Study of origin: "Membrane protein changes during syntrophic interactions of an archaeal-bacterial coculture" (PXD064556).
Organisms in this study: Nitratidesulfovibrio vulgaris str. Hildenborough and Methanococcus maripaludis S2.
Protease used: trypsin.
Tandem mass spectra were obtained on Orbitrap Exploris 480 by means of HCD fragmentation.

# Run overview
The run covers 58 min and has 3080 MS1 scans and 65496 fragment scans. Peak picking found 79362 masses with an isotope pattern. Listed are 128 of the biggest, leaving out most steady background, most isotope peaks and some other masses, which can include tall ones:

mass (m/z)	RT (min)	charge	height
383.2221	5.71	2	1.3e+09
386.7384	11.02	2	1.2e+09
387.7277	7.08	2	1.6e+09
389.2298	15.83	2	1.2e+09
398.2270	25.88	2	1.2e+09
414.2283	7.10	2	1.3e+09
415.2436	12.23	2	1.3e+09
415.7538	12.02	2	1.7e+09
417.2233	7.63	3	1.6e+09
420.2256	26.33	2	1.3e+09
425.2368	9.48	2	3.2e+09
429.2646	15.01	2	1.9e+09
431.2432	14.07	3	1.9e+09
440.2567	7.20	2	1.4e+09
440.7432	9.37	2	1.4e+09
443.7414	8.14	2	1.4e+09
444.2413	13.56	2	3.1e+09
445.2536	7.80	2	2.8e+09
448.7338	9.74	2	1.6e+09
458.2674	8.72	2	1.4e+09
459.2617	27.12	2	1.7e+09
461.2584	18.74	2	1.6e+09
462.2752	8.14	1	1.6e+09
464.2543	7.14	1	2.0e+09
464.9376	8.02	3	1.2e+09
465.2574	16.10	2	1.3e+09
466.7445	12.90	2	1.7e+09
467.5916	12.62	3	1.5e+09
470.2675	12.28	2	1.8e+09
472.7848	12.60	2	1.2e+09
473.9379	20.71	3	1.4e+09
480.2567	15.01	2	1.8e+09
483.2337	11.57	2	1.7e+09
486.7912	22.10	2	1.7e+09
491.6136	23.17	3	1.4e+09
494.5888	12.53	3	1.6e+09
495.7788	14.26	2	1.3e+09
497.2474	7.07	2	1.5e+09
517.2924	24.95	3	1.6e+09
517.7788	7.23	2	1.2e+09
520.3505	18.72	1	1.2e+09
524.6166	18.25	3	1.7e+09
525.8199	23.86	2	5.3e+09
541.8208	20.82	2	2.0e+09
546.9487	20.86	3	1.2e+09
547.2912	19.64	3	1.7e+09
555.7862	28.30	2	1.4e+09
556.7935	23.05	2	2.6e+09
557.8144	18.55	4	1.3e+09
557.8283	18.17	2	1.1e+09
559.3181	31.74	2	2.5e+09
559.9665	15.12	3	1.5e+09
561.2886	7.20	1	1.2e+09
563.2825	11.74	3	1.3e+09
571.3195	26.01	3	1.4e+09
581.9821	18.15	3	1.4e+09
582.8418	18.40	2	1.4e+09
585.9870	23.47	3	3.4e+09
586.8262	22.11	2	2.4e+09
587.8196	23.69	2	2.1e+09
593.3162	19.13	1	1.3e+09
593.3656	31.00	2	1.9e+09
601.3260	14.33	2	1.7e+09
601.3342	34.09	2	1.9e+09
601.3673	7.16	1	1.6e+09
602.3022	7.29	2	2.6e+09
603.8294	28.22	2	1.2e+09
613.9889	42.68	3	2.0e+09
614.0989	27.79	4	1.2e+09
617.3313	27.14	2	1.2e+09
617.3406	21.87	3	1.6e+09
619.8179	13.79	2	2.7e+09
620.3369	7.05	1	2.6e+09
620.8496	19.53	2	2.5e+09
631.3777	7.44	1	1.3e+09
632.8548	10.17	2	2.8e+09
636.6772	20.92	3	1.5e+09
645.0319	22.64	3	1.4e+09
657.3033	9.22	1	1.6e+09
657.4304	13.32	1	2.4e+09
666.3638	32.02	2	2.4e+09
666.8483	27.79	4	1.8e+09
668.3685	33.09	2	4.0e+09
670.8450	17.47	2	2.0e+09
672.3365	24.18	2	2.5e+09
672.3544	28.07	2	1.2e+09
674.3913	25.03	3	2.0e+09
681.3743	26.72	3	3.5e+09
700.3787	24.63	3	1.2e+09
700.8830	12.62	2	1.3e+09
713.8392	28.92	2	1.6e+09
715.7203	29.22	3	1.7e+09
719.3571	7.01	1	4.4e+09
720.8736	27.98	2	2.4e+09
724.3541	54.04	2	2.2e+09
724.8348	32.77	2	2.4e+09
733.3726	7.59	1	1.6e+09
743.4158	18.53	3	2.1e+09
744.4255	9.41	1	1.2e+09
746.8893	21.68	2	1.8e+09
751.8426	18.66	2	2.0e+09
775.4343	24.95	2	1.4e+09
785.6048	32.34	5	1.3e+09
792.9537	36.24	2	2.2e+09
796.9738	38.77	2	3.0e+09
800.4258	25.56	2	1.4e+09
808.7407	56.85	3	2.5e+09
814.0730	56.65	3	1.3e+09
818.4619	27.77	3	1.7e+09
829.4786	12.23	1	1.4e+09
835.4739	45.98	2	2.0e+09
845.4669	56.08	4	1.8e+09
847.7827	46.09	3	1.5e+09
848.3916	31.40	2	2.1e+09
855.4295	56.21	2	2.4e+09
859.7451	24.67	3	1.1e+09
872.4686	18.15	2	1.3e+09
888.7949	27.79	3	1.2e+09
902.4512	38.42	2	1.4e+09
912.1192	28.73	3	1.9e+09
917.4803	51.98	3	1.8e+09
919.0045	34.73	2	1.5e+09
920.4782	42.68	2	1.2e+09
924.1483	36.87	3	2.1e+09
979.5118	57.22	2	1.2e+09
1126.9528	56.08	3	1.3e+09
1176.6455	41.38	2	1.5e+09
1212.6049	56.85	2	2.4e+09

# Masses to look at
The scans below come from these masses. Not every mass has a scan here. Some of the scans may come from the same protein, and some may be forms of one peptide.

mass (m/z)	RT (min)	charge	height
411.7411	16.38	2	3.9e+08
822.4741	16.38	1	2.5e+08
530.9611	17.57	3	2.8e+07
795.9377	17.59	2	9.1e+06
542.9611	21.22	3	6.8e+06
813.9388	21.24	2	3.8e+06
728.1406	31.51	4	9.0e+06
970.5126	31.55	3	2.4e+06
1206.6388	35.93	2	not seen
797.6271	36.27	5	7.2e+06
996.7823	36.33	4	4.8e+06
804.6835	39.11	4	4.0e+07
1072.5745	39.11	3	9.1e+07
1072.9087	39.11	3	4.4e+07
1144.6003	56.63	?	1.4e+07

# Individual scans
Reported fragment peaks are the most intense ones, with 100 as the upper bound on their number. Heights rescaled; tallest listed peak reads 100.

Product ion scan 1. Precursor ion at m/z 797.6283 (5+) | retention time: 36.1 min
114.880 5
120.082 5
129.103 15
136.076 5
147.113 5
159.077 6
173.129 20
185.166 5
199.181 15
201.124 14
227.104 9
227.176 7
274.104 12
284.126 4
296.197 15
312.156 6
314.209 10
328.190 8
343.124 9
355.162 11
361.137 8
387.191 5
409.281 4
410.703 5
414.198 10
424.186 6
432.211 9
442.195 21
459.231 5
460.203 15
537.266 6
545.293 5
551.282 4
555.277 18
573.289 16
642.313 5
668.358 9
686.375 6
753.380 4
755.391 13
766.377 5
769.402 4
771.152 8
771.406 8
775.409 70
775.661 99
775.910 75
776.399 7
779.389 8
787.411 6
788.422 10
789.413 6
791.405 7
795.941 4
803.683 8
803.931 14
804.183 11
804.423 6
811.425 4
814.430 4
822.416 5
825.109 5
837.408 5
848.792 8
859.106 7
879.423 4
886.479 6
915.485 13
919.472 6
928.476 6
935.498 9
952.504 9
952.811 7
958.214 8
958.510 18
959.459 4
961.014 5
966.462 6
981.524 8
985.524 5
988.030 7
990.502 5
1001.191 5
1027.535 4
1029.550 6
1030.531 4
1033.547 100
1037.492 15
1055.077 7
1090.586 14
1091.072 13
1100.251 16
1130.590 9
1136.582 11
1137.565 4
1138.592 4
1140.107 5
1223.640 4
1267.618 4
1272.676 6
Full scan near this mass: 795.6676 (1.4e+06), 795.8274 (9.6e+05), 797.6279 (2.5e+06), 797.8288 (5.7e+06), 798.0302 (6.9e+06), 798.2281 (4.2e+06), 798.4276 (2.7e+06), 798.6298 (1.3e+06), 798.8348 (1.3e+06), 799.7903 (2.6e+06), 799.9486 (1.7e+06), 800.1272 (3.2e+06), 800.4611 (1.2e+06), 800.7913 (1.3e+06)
Likeliest peptide: TGDSVLISIPEQSIAGHVAFGEGKLAYITGGKHVGEFAK (prob. 0.99)
Protein: Small ribosomal subunit protein eS4 (rps4e, P62428)
Peak assignments:
y30+++	1033.547
b5-H2O	442.195
b6-H2O	555.277
y32+++	1100.251
b6	573.289
b5	460.203
y1-H2O	129.103
LIS-H2O internal	296.197
y2-NH3	201.124
y21++	1090.586
y27+++	915.485
b8-H2O	755.391
b3	274.104
PEQ internal	355.162
LIS internal	314.209
b4-H2O	343.124
b7-H2O	668.358
y11	1130.590
a5	432.211
y25+++	848.792
b4	361.137
y19++	981.524
y20++	1055.077
y7	787.411
y25++	1272.676
y10	1029.550
b7	686.375
b9	886.479
b2	159.077
y29+++	1001.191
imm. Y	136.076
y1	147.113
imm. F	120.082
y24+++	825.109
y22++	1140.107
a6	545.293
y5	551.282
y7-H2O	769.402
y15++	795.941

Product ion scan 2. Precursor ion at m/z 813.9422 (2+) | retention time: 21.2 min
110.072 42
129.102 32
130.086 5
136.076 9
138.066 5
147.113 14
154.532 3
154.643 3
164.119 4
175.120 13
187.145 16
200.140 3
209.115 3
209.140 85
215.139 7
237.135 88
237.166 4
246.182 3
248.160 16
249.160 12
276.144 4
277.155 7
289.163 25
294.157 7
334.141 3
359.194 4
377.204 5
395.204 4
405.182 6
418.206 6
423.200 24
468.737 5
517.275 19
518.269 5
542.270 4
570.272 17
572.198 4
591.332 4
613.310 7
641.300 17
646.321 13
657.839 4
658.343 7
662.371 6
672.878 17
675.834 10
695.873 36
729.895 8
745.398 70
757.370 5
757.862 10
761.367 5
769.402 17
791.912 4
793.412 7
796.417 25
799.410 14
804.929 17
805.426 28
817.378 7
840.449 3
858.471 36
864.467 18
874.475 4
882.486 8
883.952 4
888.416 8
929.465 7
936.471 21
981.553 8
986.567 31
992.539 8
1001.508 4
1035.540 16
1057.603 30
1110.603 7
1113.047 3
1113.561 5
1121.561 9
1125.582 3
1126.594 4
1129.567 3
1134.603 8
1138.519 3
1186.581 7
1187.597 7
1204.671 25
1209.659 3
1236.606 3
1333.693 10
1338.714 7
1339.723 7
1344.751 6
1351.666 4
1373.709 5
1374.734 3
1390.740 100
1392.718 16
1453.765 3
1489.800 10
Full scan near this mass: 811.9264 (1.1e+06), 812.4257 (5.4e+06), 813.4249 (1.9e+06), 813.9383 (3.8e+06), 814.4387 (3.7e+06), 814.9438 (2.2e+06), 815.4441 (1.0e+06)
Likeliest peptide: HVGEFAKIVEVENR (prob. 0.90)
Protein: Small ribosomal subunit protein eS4 (rps4e, P62428)
Peak assignments:
y12	1390.740
b2	237.135
a2	209.140
imm. H	110.072
y12++	695.873
y7	858.471
y8	986.567
y9	1057.603
p-NH3++	805.426
y10	1204.671
y2	289.163
b4	423.200
y4	517.275
b8-H2O	864.467
b6	641.300
b7	769.402
b5	570.272
p-H2O++	804.929
y5	646.321
y1	175.120
y13	1489.800
b8	882.486
b9	981.553
b12 M+1	1339.723
b12	1338.714
b10	1110.603
a6	613.310
b3	294.157
y3	418.206
y12-NH3	1373.709
b3-H2O	276.144
a4	395.204
a5	542.270
GEF internal	334.141
b11	1209.659
AK internal	200.140

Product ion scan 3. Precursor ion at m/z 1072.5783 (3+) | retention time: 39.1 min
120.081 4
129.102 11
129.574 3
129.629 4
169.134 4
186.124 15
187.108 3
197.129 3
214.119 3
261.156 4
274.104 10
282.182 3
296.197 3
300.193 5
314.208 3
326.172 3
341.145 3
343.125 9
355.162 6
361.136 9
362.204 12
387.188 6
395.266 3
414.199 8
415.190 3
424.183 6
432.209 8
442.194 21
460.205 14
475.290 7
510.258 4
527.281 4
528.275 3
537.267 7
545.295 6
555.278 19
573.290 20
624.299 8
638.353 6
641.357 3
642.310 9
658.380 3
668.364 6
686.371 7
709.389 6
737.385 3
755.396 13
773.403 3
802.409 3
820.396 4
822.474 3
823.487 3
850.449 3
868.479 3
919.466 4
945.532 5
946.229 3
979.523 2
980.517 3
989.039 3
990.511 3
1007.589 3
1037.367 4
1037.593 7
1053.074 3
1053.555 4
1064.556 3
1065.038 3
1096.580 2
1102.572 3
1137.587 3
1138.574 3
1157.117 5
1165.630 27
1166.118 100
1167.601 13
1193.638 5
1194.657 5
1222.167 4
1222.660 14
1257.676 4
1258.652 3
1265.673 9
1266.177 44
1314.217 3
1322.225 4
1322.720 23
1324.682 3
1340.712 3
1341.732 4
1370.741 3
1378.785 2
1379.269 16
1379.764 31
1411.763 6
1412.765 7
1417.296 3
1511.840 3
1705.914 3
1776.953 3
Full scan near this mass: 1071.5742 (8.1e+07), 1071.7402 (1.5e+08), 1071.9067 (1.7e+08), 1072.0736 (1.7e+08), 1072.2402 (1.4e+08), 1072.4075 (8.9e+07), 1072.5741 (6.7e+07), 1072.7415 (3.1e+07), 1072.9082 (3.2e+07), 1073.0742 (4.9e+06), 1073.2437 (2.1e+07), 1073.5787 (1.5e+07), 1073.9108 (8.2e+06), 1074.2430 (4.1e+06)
Against scan 1, the neutral mass is about 768.39 Da lighter. Shared peaks include scan 1's b3, b4, b5, b6 and b7. Moved by the same mass: scan 1's y10 to 261.156 (y3 here), y11 to 362.204 (y4 here).
Likeliest peptide: TGDSVLISIPEQSIAGHVAFGEGKLAYITGGK (prob. 0.99)
Protein: Small ribosomal subunit protein eS4 (rps4e, P62428)
Peak assignments:
y13-H2O	1322.720
b5-H2O	442.194
b6	573.290
b6-H2O	555.278
y2-H2O	186.124
b5	460.205
b8-H2O	755.396
y4	362.204
y1-H2O	129.102
b3	274.104
b4	361.136
y25++	1265.673
b4-H2O	343.125
a5	432.209
y14 M+1	1412.765
b7	686.371
y5	475.290
b7-H2O	668.364
y6	638.353
a6	545.295
PEQ internal	355.162
y7	709.389
y14	1411.763
SVL internal	300.193
y3	261.156
y24++	1222.167
y26++	1322.225
imm. F	120.081
y10	1007.589
b9-H2O	868.479
b8	773.403
SVL-H2O internal	282.182
LIS-H2O internal	296.197
y8	822.474
a7	658.380
LIS internal	314.208
y2-NH3	187.108
y13	1340.712
y20-H2O++	979.523

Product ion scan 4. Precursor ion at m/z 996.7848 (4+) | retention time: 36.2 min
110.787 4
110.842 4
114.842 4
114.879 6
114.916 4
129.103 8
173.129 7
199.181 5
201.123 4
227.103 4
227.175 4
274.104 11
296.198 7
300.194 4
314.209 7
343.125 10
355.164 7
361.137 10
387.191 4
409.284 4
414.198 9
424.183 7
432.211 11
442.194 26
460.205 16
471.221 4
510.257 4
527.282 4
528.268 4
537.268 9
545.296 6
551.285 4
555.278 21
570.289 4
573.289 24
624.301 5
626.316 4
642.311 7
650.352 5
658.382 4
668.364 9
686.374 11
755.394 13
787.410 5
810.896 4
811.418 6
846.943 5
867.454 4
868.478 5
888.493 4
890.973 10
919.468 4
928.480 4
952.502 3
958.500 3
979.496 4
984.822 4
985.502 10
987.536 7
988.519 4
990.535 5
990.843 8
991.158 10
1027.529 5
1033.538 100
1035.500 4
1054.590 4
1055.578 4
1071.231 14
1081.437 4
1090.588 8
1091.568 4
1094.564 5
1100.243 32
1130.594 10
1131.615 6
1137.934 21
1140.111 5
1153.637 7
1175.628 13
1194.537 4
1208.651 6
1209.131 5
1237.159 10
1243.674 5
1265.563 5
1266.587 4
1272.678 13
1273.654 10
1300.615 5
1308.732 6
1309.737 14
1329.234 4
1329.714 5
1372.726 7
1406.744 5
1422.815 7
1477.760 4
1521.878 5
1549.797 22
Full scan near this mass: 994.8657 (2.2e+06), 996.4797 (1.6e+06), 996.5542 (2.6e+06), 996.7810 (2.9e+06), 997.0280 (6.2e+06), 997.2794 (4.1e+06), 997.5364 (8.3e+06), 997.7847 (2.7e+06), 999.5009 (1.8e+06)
Same neutral mass as scan 1, at another charge and at about the same time. The peaks in common include scan 1's y5, y7, y11, y21++, y22++, y25++, y30+++ and y32+++.
Likeliest peptide: TGDSVLISIPEQSIAGHVAFGEGKLAYITGGKHVGEFAK (prob. 0.99)
Protein: Small ribosomal subunit protein eS4 (rps4e, P62428)
Peak assignments:
y30+++	1033.538
y32+++	1100.243
b5-H2O	442.194
b6	573.289
y30++	1549.797
y33+++	1137.934
b6-H2O	555.278
b5	460.205
y31+++	1071.231
y25++	1272.678
b8-H2O	755.394
y34+++	1175.628
b3	274.104
a5	432.211
b7	686.374
y11	1130.594
b4	361.137
b4-H2O	343.125
y24++	1237.159
b7-H2O	668.364
y1-H2O	129.103
y21++	1090.588
PEQ internal	355.164
LIS-H2O internal	296.198
y27++	1372.726
LIS internal	314.209
a6	545.296
y23++	1208.651
y22-NH3++	1131.615
y13	1406.744
y12	1243.674
y22++	1140.111
b11-H2O	1094.564
b9-H2O	868.478
y7	787.410
LI-CO internal	199.181
y6	650.352
y17++	888.493
y2-NH3	201.123
y5	551.285
LI internal	227.175
PEQSIA internal	626.316
SVL internal	300.194
y26++	1329.234
a7	658.382
y14	1477.760
PE internal	227.103

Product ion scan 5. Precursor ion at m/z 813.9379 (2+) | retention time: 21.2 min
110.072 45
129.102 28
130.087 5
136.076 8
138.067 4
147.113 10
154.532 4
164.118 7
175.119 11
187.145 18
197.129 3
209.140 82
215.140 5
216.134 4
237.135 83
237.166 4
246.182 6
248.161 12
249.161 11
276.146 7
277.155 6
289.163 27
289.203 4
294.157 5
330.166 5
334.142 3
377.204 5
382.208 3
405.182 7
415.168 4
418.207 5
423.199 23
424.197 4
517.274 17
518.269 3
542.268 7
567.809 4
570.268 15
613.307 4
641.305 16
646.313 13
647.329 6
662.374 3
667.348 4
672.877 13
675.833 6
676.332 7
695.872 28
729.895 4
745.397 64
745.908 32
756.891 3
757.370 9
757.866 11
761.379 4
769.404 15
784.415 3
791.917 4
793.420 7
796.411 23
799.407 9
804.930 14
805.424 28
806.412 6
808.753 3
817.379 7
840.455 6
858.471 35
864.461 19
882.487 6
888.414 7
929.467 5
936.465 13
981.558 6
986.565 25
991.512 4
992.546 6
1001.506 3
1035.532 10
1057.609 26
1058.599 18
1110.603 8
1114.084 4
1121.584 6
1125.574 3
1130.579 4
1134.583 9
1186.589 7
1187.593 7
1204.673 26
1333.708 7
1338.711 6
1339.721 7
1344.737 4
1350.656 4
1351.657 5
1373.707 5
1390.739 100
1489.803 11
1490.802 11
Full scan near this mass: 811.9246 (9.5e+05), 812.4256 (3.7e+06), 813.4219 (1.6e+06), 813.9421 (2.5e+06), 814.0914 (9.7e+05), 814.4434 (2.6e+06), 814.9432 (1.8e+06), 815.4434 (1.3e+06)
The same precursor as scan 2 and at about the same time. Shared peaks include scan 2's y5, y7, y8, y9, y10, y12, y12++ and y13.
Likeliest peptide: HVGEFAKIVEVENR (prob. 0.99)
Protein: Small ribosomal subunit protein eS4 (rps4e, P62428)
Peak assignments:
y12	1390.739
b2	237.135
a2	209.140
imm. H	110.072
y7	858.471
y12++	695.872
p-NH3++	805.424
y2	289.163
y10	1204.673
y9	1057.609
y8	986.565
b4	423.199
y4	517.274
b6	641.305
b7	769.404
b5	570.268
p-H2O++	804.930
y5	646.313
y1	175.119
y13 M+1	1490.802
y13	1489.803
b10	1110.603
y11	1333.708
b3-H2O	276.146
b12 M+1	1339.721
b8	882.487
b9	981.558
b12	1338.711
y7-H2O	840.455
y3	418.207
y12-NH3	1373.707
b3	294.157
a6	613.307
GEF internal	334.142
Likely interfering peptide: IYNDEKAMATIETK (2+, m/z 813.91): y1 147.113, y2 248.161, b2 277.155, y3 377.204, y6 662.374, y7 793.420, y9 992.546, y10 1121.584, y12 1350.656

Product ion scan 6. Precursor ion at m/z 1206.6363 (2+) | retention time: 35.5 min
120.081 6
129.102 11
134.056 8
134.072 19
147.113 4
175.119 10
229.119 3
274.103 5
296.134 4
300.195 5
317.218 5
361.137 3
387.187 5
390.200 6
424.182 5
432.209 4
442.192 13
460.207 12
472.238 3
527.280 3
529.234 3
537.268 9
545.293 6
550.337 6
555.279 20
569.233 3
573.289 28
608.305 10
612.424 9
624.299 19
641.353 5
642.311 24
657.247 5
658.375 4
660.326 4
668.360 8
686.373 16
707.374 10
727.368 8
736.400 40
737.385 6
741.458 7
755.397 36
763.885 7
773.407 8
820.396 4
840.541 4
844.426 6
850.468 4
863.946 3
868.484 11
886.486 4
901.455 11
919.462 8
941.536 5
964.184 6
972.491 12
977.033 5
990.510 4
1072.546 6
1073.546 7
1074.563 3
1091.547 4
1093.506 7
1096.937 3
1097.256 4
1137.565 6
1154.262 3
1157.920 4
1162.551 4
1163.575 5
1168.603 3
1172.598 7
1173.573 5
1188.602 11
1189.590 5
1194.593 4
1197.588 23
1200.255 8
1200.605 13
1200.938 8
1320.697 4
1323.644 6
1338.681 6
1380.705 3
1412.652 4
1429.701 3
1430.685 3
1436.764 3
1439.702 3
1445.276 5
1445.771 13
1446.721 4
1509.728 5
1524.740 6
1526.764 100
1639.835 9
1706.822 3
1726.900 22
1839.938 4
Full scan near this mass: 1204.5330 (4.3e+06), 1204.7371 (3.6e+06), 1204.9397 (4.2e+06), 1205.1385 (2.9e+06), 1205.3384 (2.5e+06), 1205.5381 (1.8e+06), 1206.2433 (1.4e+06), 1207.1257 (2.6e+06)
Relative to scan 3, the neutral mass is about 803.46 Da lighter. Shared peaks include scan 3's b3, b4, b5, b6, b7 and b8. Moved by the same mass, divided by the ion's charge: scan 3's y13 to 537.268 (y5 here), y14 to 608.305 (y6 here), y25++ to 863.946 (y17++ here).
Likeliest peptide: TGDSVLISIPEQSIAGHVAFGEGK (prob. 0.90)
Protein: Small ribosomal subunit protein eS4 (rps4e, P62428)
Peak assignments:
y15	1526.764
b8-H2O	755.397
b6	573.289
y13-NH3++	642.311
y17	1726.900
b6-H2O	555.279
b7	686.373
b5-H2O	442.192
b5	460.207
y10	972.491
y1-H2O	129.102
b9-H2O	868.484
y9	901.455
y7	707.374
y6	608.305
y5	537.268
y16	1639.835
b7-H2O	668.360
b8	773.407
y15++	763.885
y12	1172.598
y4	390.200
y8	844.426
imm. F	120.081
a6	545.293
y19++	977.033
y15-NH3	1509.728
b3	274.103
SVL internal	300.195
b9	886.486
y18	1839.938
y1	147.113
a5	432.209
a7	658.375
y17++	863.946
b4	361.137
y14	1429.701

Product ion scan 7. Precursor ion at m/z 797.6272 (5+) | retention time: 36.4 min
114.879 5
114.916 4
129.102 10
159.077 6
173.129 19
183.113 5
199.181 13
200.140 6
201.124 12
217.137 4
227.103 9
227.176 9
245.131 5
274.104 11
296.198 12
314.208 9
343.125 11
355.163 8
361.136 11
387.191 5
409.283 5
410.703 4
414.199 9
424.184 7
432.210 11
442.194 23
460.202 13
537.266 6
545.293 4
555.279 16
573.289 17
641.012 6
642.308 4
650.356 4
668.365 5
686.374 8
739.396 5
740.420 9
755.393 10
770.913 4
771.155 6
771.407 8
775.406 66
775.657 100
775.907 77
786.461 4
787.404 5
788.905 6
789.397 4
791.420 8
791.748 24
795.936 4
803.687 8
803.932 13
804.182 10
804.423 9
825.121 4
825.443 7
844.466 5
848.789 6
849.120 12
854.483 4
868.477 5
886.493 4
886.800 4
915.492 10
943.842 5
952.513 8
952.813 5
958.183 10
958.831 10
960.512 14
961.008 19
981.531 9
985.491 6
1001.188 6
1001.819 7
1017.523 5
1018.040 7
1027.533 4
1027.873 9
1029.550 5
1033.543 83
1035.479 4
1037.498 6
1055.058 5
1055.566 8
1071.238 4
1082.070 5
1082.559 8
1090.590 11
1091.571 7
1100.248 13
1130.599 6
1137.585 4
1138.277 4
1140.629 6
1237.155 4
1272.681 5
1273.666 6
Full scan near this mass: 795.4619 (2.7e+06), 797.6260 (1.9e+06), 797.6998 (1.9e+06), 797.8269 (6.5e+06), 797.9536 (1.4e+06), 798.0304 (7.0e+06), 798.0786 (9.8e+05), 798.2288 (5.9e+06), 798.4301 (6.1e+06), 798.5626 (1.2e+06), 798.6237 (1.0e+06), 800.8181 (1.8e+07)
Same precursor as scan 1 and at about the same time. Recurring here: that scan's y19++, y20++, y21++, y25++, y25+++, y29+++, y30+++ and y32+++.
Likeliest peptide: TGDSVLISIPEQSIAGHVAFGEGKLAYITGGKHVGEFAK (prob. 0.99)
Protein: Small ribosomal subunit protein eS4 (rps4e, P62428)
Peak assignments:
y30+++	1033.543
b5-H2O	442.194
b6	573.289
b6-H2O	555.279
b5	460.202
y32+++	1100.248
LIS-H2O internal	296.198
y25+++ M+1	849.120
y2-NH3	201.124
b4-H2O	343.125
b3	274.104
b4	361.136
y21++	1090.590
a5	432.210
y28+++	958.183
b8-H2O	755.393
y1-H2O	129.102
LIS internal	314.208
y19++	981.531
b7	686.374
y20++ M+1	1055.566
PEQ internal	355.163
y25+++	848.789
y11	1130.599
y2-H2O	200.140
y29+++	1001.188
b2	159.077
y10	1029.550
y21-NH3++	1082.070
y20++	1055.058
b7-H2O	668.365
y14++	739.396
b9-H2O	868.477
y7	787.404
y25++	1272.681
y3++	183.113
a6	545.293
b9	886.493
y15++	795.936
y24++	1237.155
y6	650.356
y31+++	1071.238

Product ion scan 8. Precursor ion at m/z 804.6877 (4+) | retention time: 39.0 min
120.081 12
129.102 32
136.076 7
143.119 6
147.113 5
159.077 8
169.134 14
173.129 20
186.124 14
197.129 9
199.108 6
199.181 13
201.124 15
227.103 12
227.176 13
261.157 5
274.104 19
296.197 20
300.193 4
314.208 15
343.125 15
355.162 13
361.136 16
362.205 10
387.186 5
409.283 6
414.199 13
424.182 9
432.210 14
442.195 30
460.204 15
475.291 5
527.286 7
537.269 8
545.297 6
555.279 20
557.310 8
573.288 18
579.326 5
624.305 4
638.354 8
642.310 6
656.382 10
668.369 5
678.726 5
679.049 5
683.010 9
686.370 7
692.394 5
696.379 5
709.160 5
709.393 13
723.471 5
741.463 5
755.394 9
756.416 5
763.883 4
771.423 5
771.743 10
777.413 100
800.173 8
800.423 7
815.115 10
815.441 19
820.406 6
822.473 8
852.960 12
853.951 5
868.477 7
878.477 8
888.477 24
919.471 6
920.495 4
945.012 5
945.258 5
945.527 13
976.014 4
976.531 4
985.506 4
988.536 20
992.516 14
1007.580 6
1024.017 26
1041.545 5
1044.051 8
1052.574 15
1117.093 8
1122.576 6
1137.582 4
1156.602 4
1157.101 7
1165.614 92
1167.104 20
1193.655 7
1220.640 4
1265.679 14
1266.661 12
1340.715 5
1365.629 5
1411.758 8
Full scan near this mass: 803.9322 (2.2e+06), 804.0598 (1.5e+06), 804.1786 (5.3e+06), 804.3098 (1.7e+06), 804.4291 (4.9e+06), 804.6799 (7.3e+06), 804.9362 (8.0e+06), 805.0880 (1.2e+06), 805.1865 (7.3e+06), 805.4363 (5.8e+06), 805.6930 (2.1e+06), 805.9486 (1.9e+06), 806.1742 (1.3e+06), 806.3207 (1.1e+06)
Same neutral mass as scan 3, at another charge and at about the same time. The peaks in common include scan 3's y5, y6, y7, y8, y10, y13, y14 and y25++.
Likeliest peptide: TGDSVLISIPEQSIAGHVAFGEGKLAYITGGK (prob. 0.90)
Protein: Small ribosomal subunit protein eS4 (rps4e, P62428)
Peak assignments:
y23+++	777.413
y23++	1165.614
y1-H2O	129.102
b5-H2O	442.195
y18++	888.477
IS-CO internal	173.129
b6-H2O	555.279
y20++	988.536
LIS-H2O internal	296.197
y16-H2O++	815.441
b3	274.104
b6	573.288
b4	361.136
b4-H2O	343.125
y21++	1052.574
b5	460.204
IS internal	201.124
LIS internal	314.208
a5	432.210
y2-H2O	186.124
y25++	1265.679
LI-CO internal	199.181
LI internal	227.176
y7	709.393
PEQ internal	355.162
y17++	852.960
PE internal	227.103
imm. F	120.081
y24+++	815.115
y4	362.205
b8-H2O	755.394
y14	1411.758
b2	159.077
y8	822.473
y6	638.354
p-H2O++++	800.173
y22++	1117.093
y21-NH3++	1044.051
imm. Y	136.076
y12	1193.655
y23-NH3++	1157.101
p-NH3++++	800.423
b7	686.370
b9-H2O	868.477
a6	545.297
y10	1007.580
PE-CO internal	199.108
y5	475.291
b7-H2O	668.369
y13	1340.715
y19++	945.012
y1	147.113
y3	261.157
SVL internal	300.193
y23-H2O++	1156.602

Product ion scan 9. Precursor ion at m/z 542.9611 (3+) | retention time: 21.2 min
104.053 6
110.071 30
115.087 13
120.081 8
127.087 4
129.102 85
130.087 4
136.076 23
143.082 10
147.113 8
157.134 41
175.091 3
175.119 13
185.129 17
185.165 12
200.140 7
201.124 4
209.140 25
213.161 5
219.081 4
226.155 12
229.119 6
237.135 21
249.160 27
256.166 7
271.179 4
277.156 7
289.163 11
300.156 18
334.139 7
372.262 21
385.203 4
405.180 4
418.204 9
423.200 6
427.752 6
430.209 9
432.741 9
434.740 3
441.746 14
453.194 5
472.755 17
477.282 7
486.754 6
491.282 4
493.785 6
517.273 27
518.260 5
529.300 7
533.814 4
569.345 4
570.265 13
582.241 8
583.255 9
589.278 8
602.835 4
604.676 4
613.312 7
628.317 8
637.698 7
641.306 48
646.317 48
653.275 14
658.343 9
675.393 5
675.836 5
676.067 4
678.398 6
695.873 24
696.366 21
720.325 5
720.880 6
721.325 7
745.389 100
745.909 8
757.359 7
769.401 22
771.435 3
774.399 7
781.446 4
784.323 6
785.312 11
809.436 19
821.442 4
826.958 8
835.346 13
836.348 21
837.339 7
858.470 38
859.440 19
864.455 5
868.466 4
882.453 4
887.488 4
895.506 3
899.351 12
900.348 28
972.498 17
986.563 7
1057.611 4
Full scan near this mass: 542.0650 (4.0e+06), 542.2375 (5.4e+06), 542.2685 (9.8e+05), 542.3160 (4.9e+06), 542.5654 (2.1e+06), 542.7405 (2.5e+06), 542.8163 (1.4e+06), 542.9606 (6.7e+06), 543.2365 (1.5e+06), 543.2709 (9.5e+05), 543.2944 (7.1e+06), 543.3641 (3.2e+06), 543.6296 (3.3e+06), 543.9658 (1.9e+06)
Same neutral mass as scan 5, in a different charge state and at about the same time. The peaks in common include that scan's y2, y3, y4, y5, y7, y8, y9 and y12++.
Likeliest peptide: HVGEFAKIVEVENR (prob. 0.99)
Protein: Small ribosomal subunit protein eS4 (rps4e, P62428)
Peak assignments:
y6	745.389
y5	646.317
b6	641.306
y7	858.470
imm. H	110.071
y4	517.273
a2	209.140
y12++	695.873
b7	769.401
b2	237.135
b8++	441.746
y1	175.119
b5	570.265
IV-CO internal	185.165
y2	289.163
b8-H2O++	432.741
y3	418.204
imm. F	120.081
y9++	529.300
y8	986.563
a6	613.312
AK internal	200.140
GEF internal	334.139
y8++	493.785
b4	423.200
VE internal	229.119
IV internal	213.161
GEFA internal	405.180
b7++	385.203
y10++	602.835
b9++	491.282
y9	1057.611
VE-CO internal	201.124
Likely interfering peptide: AALVLRGPGLSDKITDADPKK (4+, m/z 542.07): b2 143.082, y1 147.113, b3 256.166, y3 372.262, y7 774.399, y8 887.488

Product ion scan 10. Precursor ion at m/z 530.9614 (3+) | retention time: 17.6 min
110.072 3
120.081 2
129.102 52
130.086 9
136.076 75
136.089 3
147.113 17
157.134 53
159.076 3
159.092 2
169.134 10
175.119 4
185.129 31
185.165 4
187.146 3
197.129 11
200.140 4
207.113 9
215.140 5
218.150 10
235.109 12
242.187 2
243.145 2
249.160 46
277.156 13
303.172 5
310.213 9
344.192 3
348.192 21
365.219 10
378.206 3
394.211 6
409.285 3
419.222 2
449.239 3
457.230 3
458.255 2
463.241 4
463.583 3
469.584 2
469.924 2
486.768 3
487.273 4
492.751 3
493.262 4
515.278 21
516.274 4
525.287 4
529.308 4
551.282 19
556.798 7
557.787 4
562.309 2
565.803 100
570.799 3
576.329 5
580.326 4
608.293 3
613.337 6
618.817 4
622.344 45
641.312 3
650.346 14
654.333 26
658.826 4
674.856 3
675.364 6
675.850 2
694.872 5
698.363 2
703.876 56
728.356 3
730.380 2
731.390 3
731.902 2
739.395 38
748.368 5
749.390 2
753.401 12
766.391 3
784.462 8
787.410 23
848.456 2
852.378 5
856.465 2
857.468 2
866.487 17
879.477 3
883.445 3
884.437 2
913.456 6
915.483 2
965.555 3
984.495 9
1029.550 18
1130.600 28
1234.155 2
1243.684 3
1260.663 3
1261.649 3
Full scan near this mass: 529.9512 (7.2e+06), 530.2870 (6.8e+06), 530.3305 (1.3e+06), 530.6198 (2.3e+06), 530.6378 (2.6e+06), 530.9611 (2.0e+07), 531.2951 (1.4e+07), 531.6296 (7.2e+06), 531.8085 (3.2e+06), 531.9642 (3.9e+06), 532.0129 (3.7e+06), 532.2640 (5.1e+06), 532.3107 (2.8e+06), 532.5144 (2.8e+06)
Relative to scan 7, this peptide measures about 2393.24 Da lighter. Recurring here: that scan's y6, y7, y10, y11 and y14++.
Likeliest peptide: LAYITGGKHVGEFAK (prob. 0.99)
Protein: Small ribosomal subunit protein eS4 (rps4e, P62428)
Peak assignments:
y11++	565.803
imm. Y	136.076
y13++	703.876
a2	157.134
y1-H2O	129.102
YI-CO internal	249.160
y12++	622.344
y14++	739.395
b2	185.129
y11	1130.600
y7	787.410
y10++	515.278
b3	348.192
y5	551.282
y10	1029.550
y1	147.113
y6	650.346
YI internal	277.156
AY internal	235.109
IT-H2O internal	197.129
y3	365.219
y2	218.150
y1-NH3	130.086
AY-CO internal	207.113
y11-H2O++	556.798
y7++	394.211
y12-H2O++	613.337
y13-H2O++	694.872
IT internal	215.140
y14+++	493.262
y2-H2O	200.140
p-NH3+++	525.287
imm. H	110.072
y9++	486.768
y12	1243.684
TGGK internal	344.192
AYIT internal	449.239
IT-CO internal	187.146
TG internal	159.076
imm. F	120.081
y13+++	469.584
y8++	458.255
GGK internal	243.145

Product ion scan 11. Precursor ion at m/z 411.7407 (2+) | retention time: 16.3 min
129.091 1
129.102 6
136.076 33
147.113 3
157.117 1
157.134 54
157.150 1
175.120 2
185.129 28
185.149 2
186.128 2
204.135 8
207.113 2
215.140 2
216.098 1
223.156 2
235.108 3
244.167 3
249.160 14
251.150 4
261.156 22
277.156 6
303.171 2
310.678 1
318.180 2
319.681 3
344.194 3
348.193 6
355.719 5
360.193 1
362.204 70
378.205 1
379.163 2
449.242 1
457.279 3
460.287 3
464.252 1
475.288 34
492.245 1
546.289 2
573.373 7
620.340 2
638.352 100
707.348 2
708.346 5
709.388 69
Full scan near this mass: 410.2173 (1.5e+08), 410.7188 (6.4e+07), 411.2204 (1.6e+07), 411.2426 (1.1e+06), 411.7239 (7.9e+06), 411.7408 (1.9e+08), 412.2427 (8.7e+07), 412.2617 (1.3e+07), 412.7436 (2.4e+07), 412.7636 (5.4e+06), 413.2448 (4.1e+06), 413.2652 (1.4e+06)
Compared with scan 10, the neutral mass is about 768.40 Da lighter. Shared peaks include scan 10's b2, b3 and y1. Shifted by that mass, divided by the ion's charge: scan 10's y10 to 261.156 (y3 here), y11 to 362.204 (y4 here), y12 to 475.288 (y5 here), y13++ to 319.681 (y6++ here).
Likeliest peptide: LAYITGGK (prob. 0.99)
Protein: Small ribosomal subunit protein eS4 (rps4e, P62428)
Peak assignments:
y6	638.352
y4	362.204
y7	709.388
a2	157.134
y5	475.288
imm. Y	136.076
b2	185.129
y3	261.156
YI-CO internal	249.160
y2	204.135
b3	348.193
y1-H2O	129.102
YI internal	277.156
y1	147.113
y4-H2O	344.194
y6++	319.681
AY internal	235.108
y5-H2O	457.279
y6-H2O	620.340
IT internal	215.140
AY-CO internal	207.113
YIT internal	378.205
YIT-H2O internal	360.193
y6-H2O++	310.678
TGG internal	216.098
AYIT internal	449.242

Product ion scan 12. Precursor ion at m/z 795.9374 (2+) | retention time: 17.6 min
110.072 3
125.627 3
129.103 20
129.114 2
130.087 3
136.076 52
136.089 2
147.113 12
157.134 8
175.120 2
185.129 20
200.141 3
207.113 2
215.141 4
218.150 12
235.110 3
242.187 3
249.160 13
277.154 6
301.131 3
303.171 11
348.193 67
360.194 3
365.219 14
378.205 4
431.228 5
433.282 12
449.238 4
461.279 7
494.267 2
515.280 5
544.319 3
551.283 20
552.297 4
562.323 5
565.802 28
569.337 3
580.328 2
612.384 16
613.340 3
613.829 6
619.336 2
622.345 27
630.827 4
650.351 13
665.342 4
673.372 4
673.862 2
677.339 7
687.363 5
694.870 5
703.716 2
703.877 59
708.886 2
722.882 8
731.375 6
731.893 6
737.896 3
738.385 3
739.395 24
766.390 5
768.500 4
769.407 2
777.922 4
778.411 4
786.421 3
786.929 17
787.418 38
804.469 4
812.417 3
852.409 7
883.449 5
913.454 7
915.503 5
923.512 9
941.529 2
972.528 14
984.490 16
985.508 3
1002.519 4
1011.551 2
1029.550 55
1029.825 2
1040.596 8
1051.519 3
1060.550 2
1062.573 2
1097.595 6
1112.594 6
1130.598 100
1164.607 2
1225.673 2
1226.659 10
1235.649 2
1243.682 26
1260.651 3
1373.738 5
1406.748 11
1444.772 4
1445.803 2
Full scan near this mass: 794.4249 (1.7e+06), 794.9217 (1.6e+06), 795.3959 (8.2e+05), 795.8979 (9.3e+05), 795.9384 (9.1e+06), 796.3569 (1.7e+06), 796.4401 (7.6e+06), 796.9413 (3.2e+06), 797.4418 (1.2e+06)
The same neutral mass as scan 10, in a different charge state and at about the same time. The peaks in common include that scan's y10, y10++, y11, y11++, y12, y12++, y13++ and y14++.
Likeliest peptide: LAYITGGKHVGEFAK (prob. 0.99)
Protein: Small ribosomal subunit protein eS4 (rps4e, P62428)
Peak assignments:
y11	1130.598
b3	348.193
y13++	703.877
y10	1029.550
imm. Y	136.076
y7	787.418
y11++	565.802
y12++	622.345
y12	1243.682
y14++	739.395
y1-H2O	129.103
y5	551.283
b2	185.129
p-H2O++	786.929
y3	365.219
y9	972.528
YI-CO internal	249.160
y6	650.351
a4	433.282
y2	218.150
y1	147.113
y13	1406.748
b12	1226.659
b9-H2O	923.512
b10	1040.596
a2	157.134
b14++	722.882
b4	461.279
y11-H2O	1112.594
YI internal	277.154
b11	1097.595
b12++	613.829
b13++	687.363
b5	562.323
y8	915.503
y13-H2O++	694.870
b13	1373.738
y10++	515.280
AYIT internal	449.238
YIT internal	378.205
b14	1444.772
IT internal	215.141
b8	804.469
y12-H2O++	613.340
AY internal	235.110
YIT-H2O internal	360.194
b5-H2O	544.319
imm. H	110.072
y1-NH3	130.087
y2-H2O	200.141
y10-H2O	1011.551
y7-H2O	769.407
AY-CO internal	207.113
b9	941.529
y12-H2O	1225.673
b6	619.336
y4	494.267

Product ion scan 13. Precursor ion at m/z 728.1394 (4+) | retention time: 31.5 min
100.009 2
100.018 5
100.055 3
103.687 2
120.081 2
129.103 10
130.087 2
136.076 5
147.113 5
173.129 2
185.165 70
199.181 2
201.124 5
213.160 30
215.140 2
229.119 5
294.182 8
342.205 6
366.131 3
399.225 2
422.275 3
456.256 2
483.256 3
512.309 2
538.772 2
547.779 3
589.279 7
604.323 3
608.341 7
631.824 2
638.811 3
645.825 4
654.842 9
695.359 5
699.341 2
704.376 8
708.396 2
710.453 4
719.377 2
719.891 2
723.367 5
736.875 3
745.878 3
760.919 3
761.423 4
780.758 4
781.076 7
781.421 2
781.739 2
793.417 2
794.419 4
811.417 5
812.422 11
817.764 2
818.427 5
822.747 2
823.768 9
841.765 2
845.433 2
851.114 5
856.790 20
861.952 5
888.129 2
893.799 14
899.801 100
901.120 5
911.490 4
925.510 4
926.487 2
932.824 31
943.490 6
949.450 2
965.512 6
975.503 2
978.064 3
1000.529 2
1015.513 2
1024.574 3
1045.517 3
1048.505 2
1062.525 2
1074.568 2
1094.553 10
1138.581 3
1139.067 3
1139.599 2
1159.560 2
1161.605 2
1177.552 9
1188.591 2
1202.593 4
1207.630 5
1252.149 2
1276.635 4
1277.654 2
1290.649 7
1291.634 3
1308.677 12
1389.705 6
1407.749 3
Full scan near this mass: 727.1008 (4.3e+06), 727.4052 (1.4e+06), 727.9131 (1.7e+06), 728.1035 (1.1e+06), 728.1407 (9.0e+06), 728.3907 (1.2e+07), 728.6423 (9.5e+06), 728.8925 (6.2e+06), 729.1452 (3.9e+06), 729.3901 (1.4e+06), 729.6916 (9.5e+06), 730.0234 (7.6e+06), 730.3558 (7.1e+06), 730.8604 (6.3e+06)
Likeliest peptide: IVEVENRALYSDIVTLENKDGEKFK (prob. 0.99)
Protein: Small ribosomal subunit protein eS4 (rps4e, P62428)
Peak assignments:
y23+++	899.801
a2	185.165
y24+++	932.824
b2	213.160
y22+++	856.790
y11	1308.677
y9	1094.553
y1-H2O	129.103
y21+++	823.768
y11++	654.842
y2	294.182
y12++	704.376
y5	608.341
y11-H2O	1290.649
y8	965.512
b12	1389.705
y16++	943.490
b3	342.205
imm. Y	136.076
y15++	861.952
y6	723.367
VT internal	201.124
y14++	818.427
VE internal	229.119
y10	1207.630
y1	147.113
b12++	695.359
y20+++	780.758
b8	911.490
y13++ M+1	761.423
y3	422.275
y13++	760.919
y11-NH3	1291.634
y10++	604.323
b9	1024.574
y12	1407.749
YSD internal	366.131
y8++	483.256
y9++	547.779
y20-H2O++	1161.605
b8++	456.256
y1-NH3	130.087
TL internal	215.140
imm. F	120.081
y9-H2O++	538.772
VT-CO internal	173.129

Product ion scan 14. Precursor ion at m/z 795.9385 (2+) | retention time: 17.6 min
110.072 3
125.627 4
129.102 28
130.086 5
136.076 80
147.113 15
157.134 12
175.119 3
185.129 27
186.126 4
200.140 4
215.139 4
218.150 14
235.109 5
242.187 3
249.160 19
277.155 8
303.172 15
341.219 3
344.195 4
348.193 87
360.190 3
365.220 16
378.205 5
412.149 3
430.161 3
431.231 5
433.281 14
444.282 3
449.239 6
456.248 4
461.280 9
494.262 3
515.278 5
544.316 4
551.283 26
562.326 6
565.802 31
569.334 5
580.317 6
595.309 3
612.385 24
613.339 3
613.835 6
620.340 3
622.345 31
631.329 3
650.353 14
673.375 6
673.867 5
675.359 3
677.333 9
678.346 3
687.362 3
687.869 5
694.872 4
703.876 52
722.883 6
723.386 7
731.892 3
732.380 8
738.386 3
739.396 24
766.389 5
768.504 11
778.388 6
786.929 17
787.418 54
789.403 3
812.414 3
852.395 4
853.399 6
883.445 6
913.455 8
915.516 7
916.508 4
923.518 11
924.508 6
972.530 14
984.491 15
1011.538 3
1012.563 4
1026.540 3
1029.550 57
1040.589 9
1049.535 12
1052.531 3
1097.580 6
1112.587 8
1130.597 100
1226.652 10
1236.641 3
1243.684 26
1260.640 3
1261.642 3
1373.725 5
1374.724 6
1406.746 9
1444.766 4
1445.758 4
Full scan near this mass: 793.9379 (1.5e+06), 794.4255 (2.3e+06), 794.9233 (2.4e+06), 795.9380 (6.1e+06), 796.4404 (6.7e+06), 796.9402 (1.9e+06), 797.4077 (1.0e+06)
The same neutral mass as scan 10, in a different charge state and at about the same time. The peaks in common include scan 10's y10, y10++, y11, y11++, y12, y12++, y13++ and y14++.
Likeliest peptide: LAYITGGKHVGEFAK (prob. 0.99)
Protein: Small ribosomal subunit protein eS4 (rps4e, P62428)
Peak assignments:
y11	1130.597
b3	348.193
imm. Y	136.076
y10	1029.550
y7	787.418
y13++	703.876
y12++	622.345
y11++	565.802
y1-H2O	129.102
b2	185.129
y12	1243.684
y5	551.283
y14++	739.396
YI-CO internal	249.160
p-H2O++	786.929
y3	365.220
y1	147.113
a4	433.281
y2	218.150
y6	650.353
y9	972.530
a2	157.134
b9-H2O	923.518
b12	1226.652
y13	1406.746
b10	1040.589
b4	461.280
YI internal	277.155
y11-H2O	1112.587
b14++ M+1	723.386
AYIT internal	449.239
b5	562.326
b13 M+1	1374.724
b14++	722.883
b12++	613.835
YIT internal	378.205
b13++ M+1	687.869
b13	1373.725
y10++	515.278
y1-NH3	130.086
AY internal	235.109
b14 M+1	1445.758
y13-H2O++	694.872
IT internal	215.139
TGGK internal	344.195
b5-H2O	544.316
GK internal	186.126
b14	1444.766
y2-H2O	200.140
y12-H2O++	613.339
b13++	687.362
YIT-H2O internal	360.190
y10-H2O	1011.538
imm. H	110.072
y4	494.262

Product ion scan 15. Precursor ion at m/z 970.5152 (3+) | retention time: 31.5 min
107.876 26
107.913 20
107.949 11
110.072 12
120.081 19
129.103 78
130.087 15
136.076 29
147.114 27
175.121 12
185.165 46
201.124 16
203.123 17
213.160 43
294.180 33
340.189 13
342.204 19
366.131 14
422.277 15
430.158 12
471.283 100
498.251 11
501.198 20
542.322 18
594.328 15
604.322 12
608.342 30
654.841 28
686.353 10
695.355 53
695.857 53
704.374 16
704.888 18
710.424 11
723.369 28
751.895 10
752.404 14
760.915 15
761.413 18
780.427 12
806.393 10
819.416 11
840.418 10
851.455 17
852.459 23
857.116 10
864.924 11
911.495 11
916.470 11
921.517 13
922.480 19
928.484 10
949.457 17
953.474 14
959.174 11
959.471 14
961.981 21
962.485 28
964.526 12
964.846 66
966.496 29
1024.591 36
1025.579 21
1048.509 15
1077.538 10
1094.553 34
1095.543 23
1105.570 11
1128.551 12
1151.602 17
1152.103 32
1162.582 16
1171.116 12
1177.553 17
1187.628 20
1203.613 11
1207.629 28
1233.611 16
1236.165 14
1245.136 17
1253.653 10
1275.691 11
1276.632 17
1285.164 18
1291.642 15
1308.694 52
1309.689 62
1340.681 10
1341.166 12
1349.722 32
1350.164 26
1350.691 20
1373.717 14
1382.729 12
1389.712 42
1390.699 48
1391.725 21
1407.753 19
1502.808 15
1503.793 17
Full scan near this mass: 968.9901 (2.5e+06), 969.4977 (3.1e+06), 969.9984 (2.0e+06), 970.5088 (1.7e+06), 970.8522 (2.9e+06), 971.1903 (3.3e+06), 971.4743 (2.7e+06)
The same neutral mass as scan 13, at another charge and at about the same time. The peaks in common include that scan's y9, y10, y10++, y11, y11++, y12, y12++ and y13++.
Likeliest peptide: IVEVENRALYSDIVTLENKDGEKFK (prob. 0.99)
Protein: Small ribosomal subunit protein eS4 (rps4e, P62428)
Peak assignments:
y1-H2O	129.103
p-NH3+++	964.846
y11 M+1	1309.689
y12-NH3++	695.857
b12++	695.355
y11	1308.694
y12-NH3	1390.699
a2	185.165
b2	213.160
b12	1389.712
b9	1024.591
y9	1094.553
y2	294.180
b20++ M+1	1152.103
y5	608.342
imm. Y	136.076
y10	1207.629
y6	723.369
y11++	654.841
y1	147.114
b10	1187.628
b3	342.204
y12	1407.753
imm. F	120.081
y13++ M+1	761.413
y13-NH3	1503.793
y7	851.455
b20++	1151.602
VT internal	201.124
y12++	704.374
y1-NH3	130.087
b10++	594.328
b13	1502.808
y13++	760.915
y3	422.277
y11-NH3	1291.642
b24-NH3++	1373.717
YSD internal	366.131
y13-NH3++	752.404
y10++	604.322
b21-H2O++	1171.116
p-H2O+++	964.526
b8	911.495
y23-NH3++	1340.681
b13++	751.895
y9-NH3	1077.538
b12-H2O++	686.353

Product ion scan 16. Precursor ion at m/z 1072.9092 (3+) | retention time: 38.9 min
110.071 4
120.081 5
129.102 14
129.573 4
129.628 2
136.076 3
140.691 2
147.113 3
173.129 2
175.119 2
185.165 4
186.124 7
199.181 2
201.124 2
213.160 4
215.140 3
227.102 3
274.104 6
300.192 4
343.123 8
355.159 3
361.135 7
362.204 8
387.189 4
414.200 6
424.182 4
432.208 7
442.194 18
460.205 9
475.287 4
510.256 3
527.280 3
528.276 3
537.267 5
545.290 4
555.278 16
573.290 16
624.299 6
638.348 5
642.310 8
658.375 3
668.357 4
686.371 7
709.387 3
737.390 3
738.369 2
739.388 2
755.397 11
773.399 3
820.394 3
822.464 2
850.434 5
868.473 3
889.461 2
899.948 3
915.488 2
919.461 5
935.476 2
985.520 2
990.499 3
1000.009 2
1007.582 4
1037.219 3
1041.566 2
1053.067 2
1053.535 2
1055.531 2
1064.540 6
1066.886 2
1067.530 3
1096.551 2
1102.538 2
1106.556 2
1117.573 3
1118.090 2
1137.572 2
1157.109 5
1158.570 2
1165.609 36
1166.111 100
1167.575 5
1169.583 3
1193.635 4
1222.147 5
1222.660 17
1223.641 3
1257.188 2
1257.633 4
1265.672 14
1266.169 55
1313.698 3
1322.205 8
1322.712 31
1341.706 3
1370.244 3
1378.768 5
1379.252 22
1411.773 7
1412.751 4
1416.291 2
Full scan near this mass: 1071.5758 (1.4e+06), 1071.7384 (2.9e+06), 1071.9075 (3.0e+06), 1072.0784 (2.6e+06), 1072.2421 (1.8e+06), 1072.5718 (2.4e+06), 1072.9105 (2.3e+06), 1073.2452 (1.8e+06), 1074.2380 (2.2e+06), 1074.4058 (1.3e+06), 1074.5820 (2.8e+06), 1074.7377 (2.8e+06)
Likeliest peptide: TGDSVLISIPEQSIAGHVAFGEGKLAYITGGK picked at isotope +1 (prob. 0.85)
Protein: Small ribosomal subunit protein eS4 (rps4e, P62428)
Peak assignments:
y23++ M+1	1166.111
y25++ M+1	1266.169
y23++	1165.609
y13-H2O	1322.712
b5-H2O	442.194
b6-H2O	555.278
b6	573.290
y1-H2O	129.102
y25++	1265.672
b8-H2O	755.397
b5	460.205
y4	362.204
b4-H2O	343.123
y26++	1322.205
a5	432.208
y14	1411.773
b4	361.135
b7	686.371
y2-H2O	186.124
b3	274.104
y23-NH3++	1157.109
y24++	1222.147
imm. F	120.081
y27++	1378.768
y6	638.348
y12	1193.635
VL-CO internal	185.165
b7-H2O	668.357
y5	475.287
a6	545.290
SVL internal	300.192
imm. H	110.071
y10	1007.582
VL internal	213.160
PEQ internal	355.159
b8	773.399
y7	709.387
b9-H2O	868.473
y27-NH3++	1370.244
y1	147.113
imm. Y	136.076
a7	658.375
PE internal	227.102
IT internal	215.140
y26-NH3++	1313.698
IS-CO internal	173.129
y8	822.464
b22-NH3++	1096.551
IS internal	201.124
p-NH3+++	1066.886

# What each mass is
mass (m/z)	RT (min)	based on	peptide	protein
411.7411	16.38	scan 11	LAYITGGK	rps4e
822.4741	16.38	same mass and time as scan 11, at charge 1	LAYITGGK	rps4e
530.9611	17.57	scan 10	LAYITGGKHVGEFAK	rps4e
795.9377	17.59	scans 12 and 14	LAYITGGKHVGEFAK	rps4e
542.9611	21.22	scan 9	HVGEFAKIVEVENR	rps4e
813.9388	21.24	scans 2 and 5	HVGEFAKIVEVENR	rps4e
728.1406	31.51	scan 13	IVEVENRALYSDIVTLENKDGEKFK	rps4e
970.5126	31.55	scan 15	IVEVENRALYSDIVTLENKDGEKFK	rps4e
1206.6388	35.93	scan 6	TGDSVLISIPEQSIAGHVAFGEGK	rps4e
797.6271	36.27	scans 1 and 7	TGDSVLISIPEQSIAGHVAFGEGKLAYITGGKHVGEFAK	rps4e
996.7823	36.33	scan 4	TGDSVLISIPEQSIAGHVAFGEGKLAYITGGKHVGEFAK	rps4e
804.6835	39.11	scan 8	TGDSVLISIPEQSIAGHVAFGEGKLAYITGGK	rps4e
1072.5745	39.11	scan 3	TGDSVLISIPEQSIAGHVAFGEGKLAYITGGK	rps4e
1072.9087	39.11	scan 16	TGDSVLISIPEQSIAGHVAFGEGKLAYITGGK picked at isotope +1	rps4e
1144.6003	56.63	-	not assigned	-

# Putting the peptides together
- Scans 1, 2, 3, 4, 5, 6, 7, 8, 9, 10, 11, 12, 13, 14, 15 and 16: 7 peptides of Small ribosomal subunit protein eS4 (rps4e, P62428). These scans cover residues 163-226 of its 244 residues.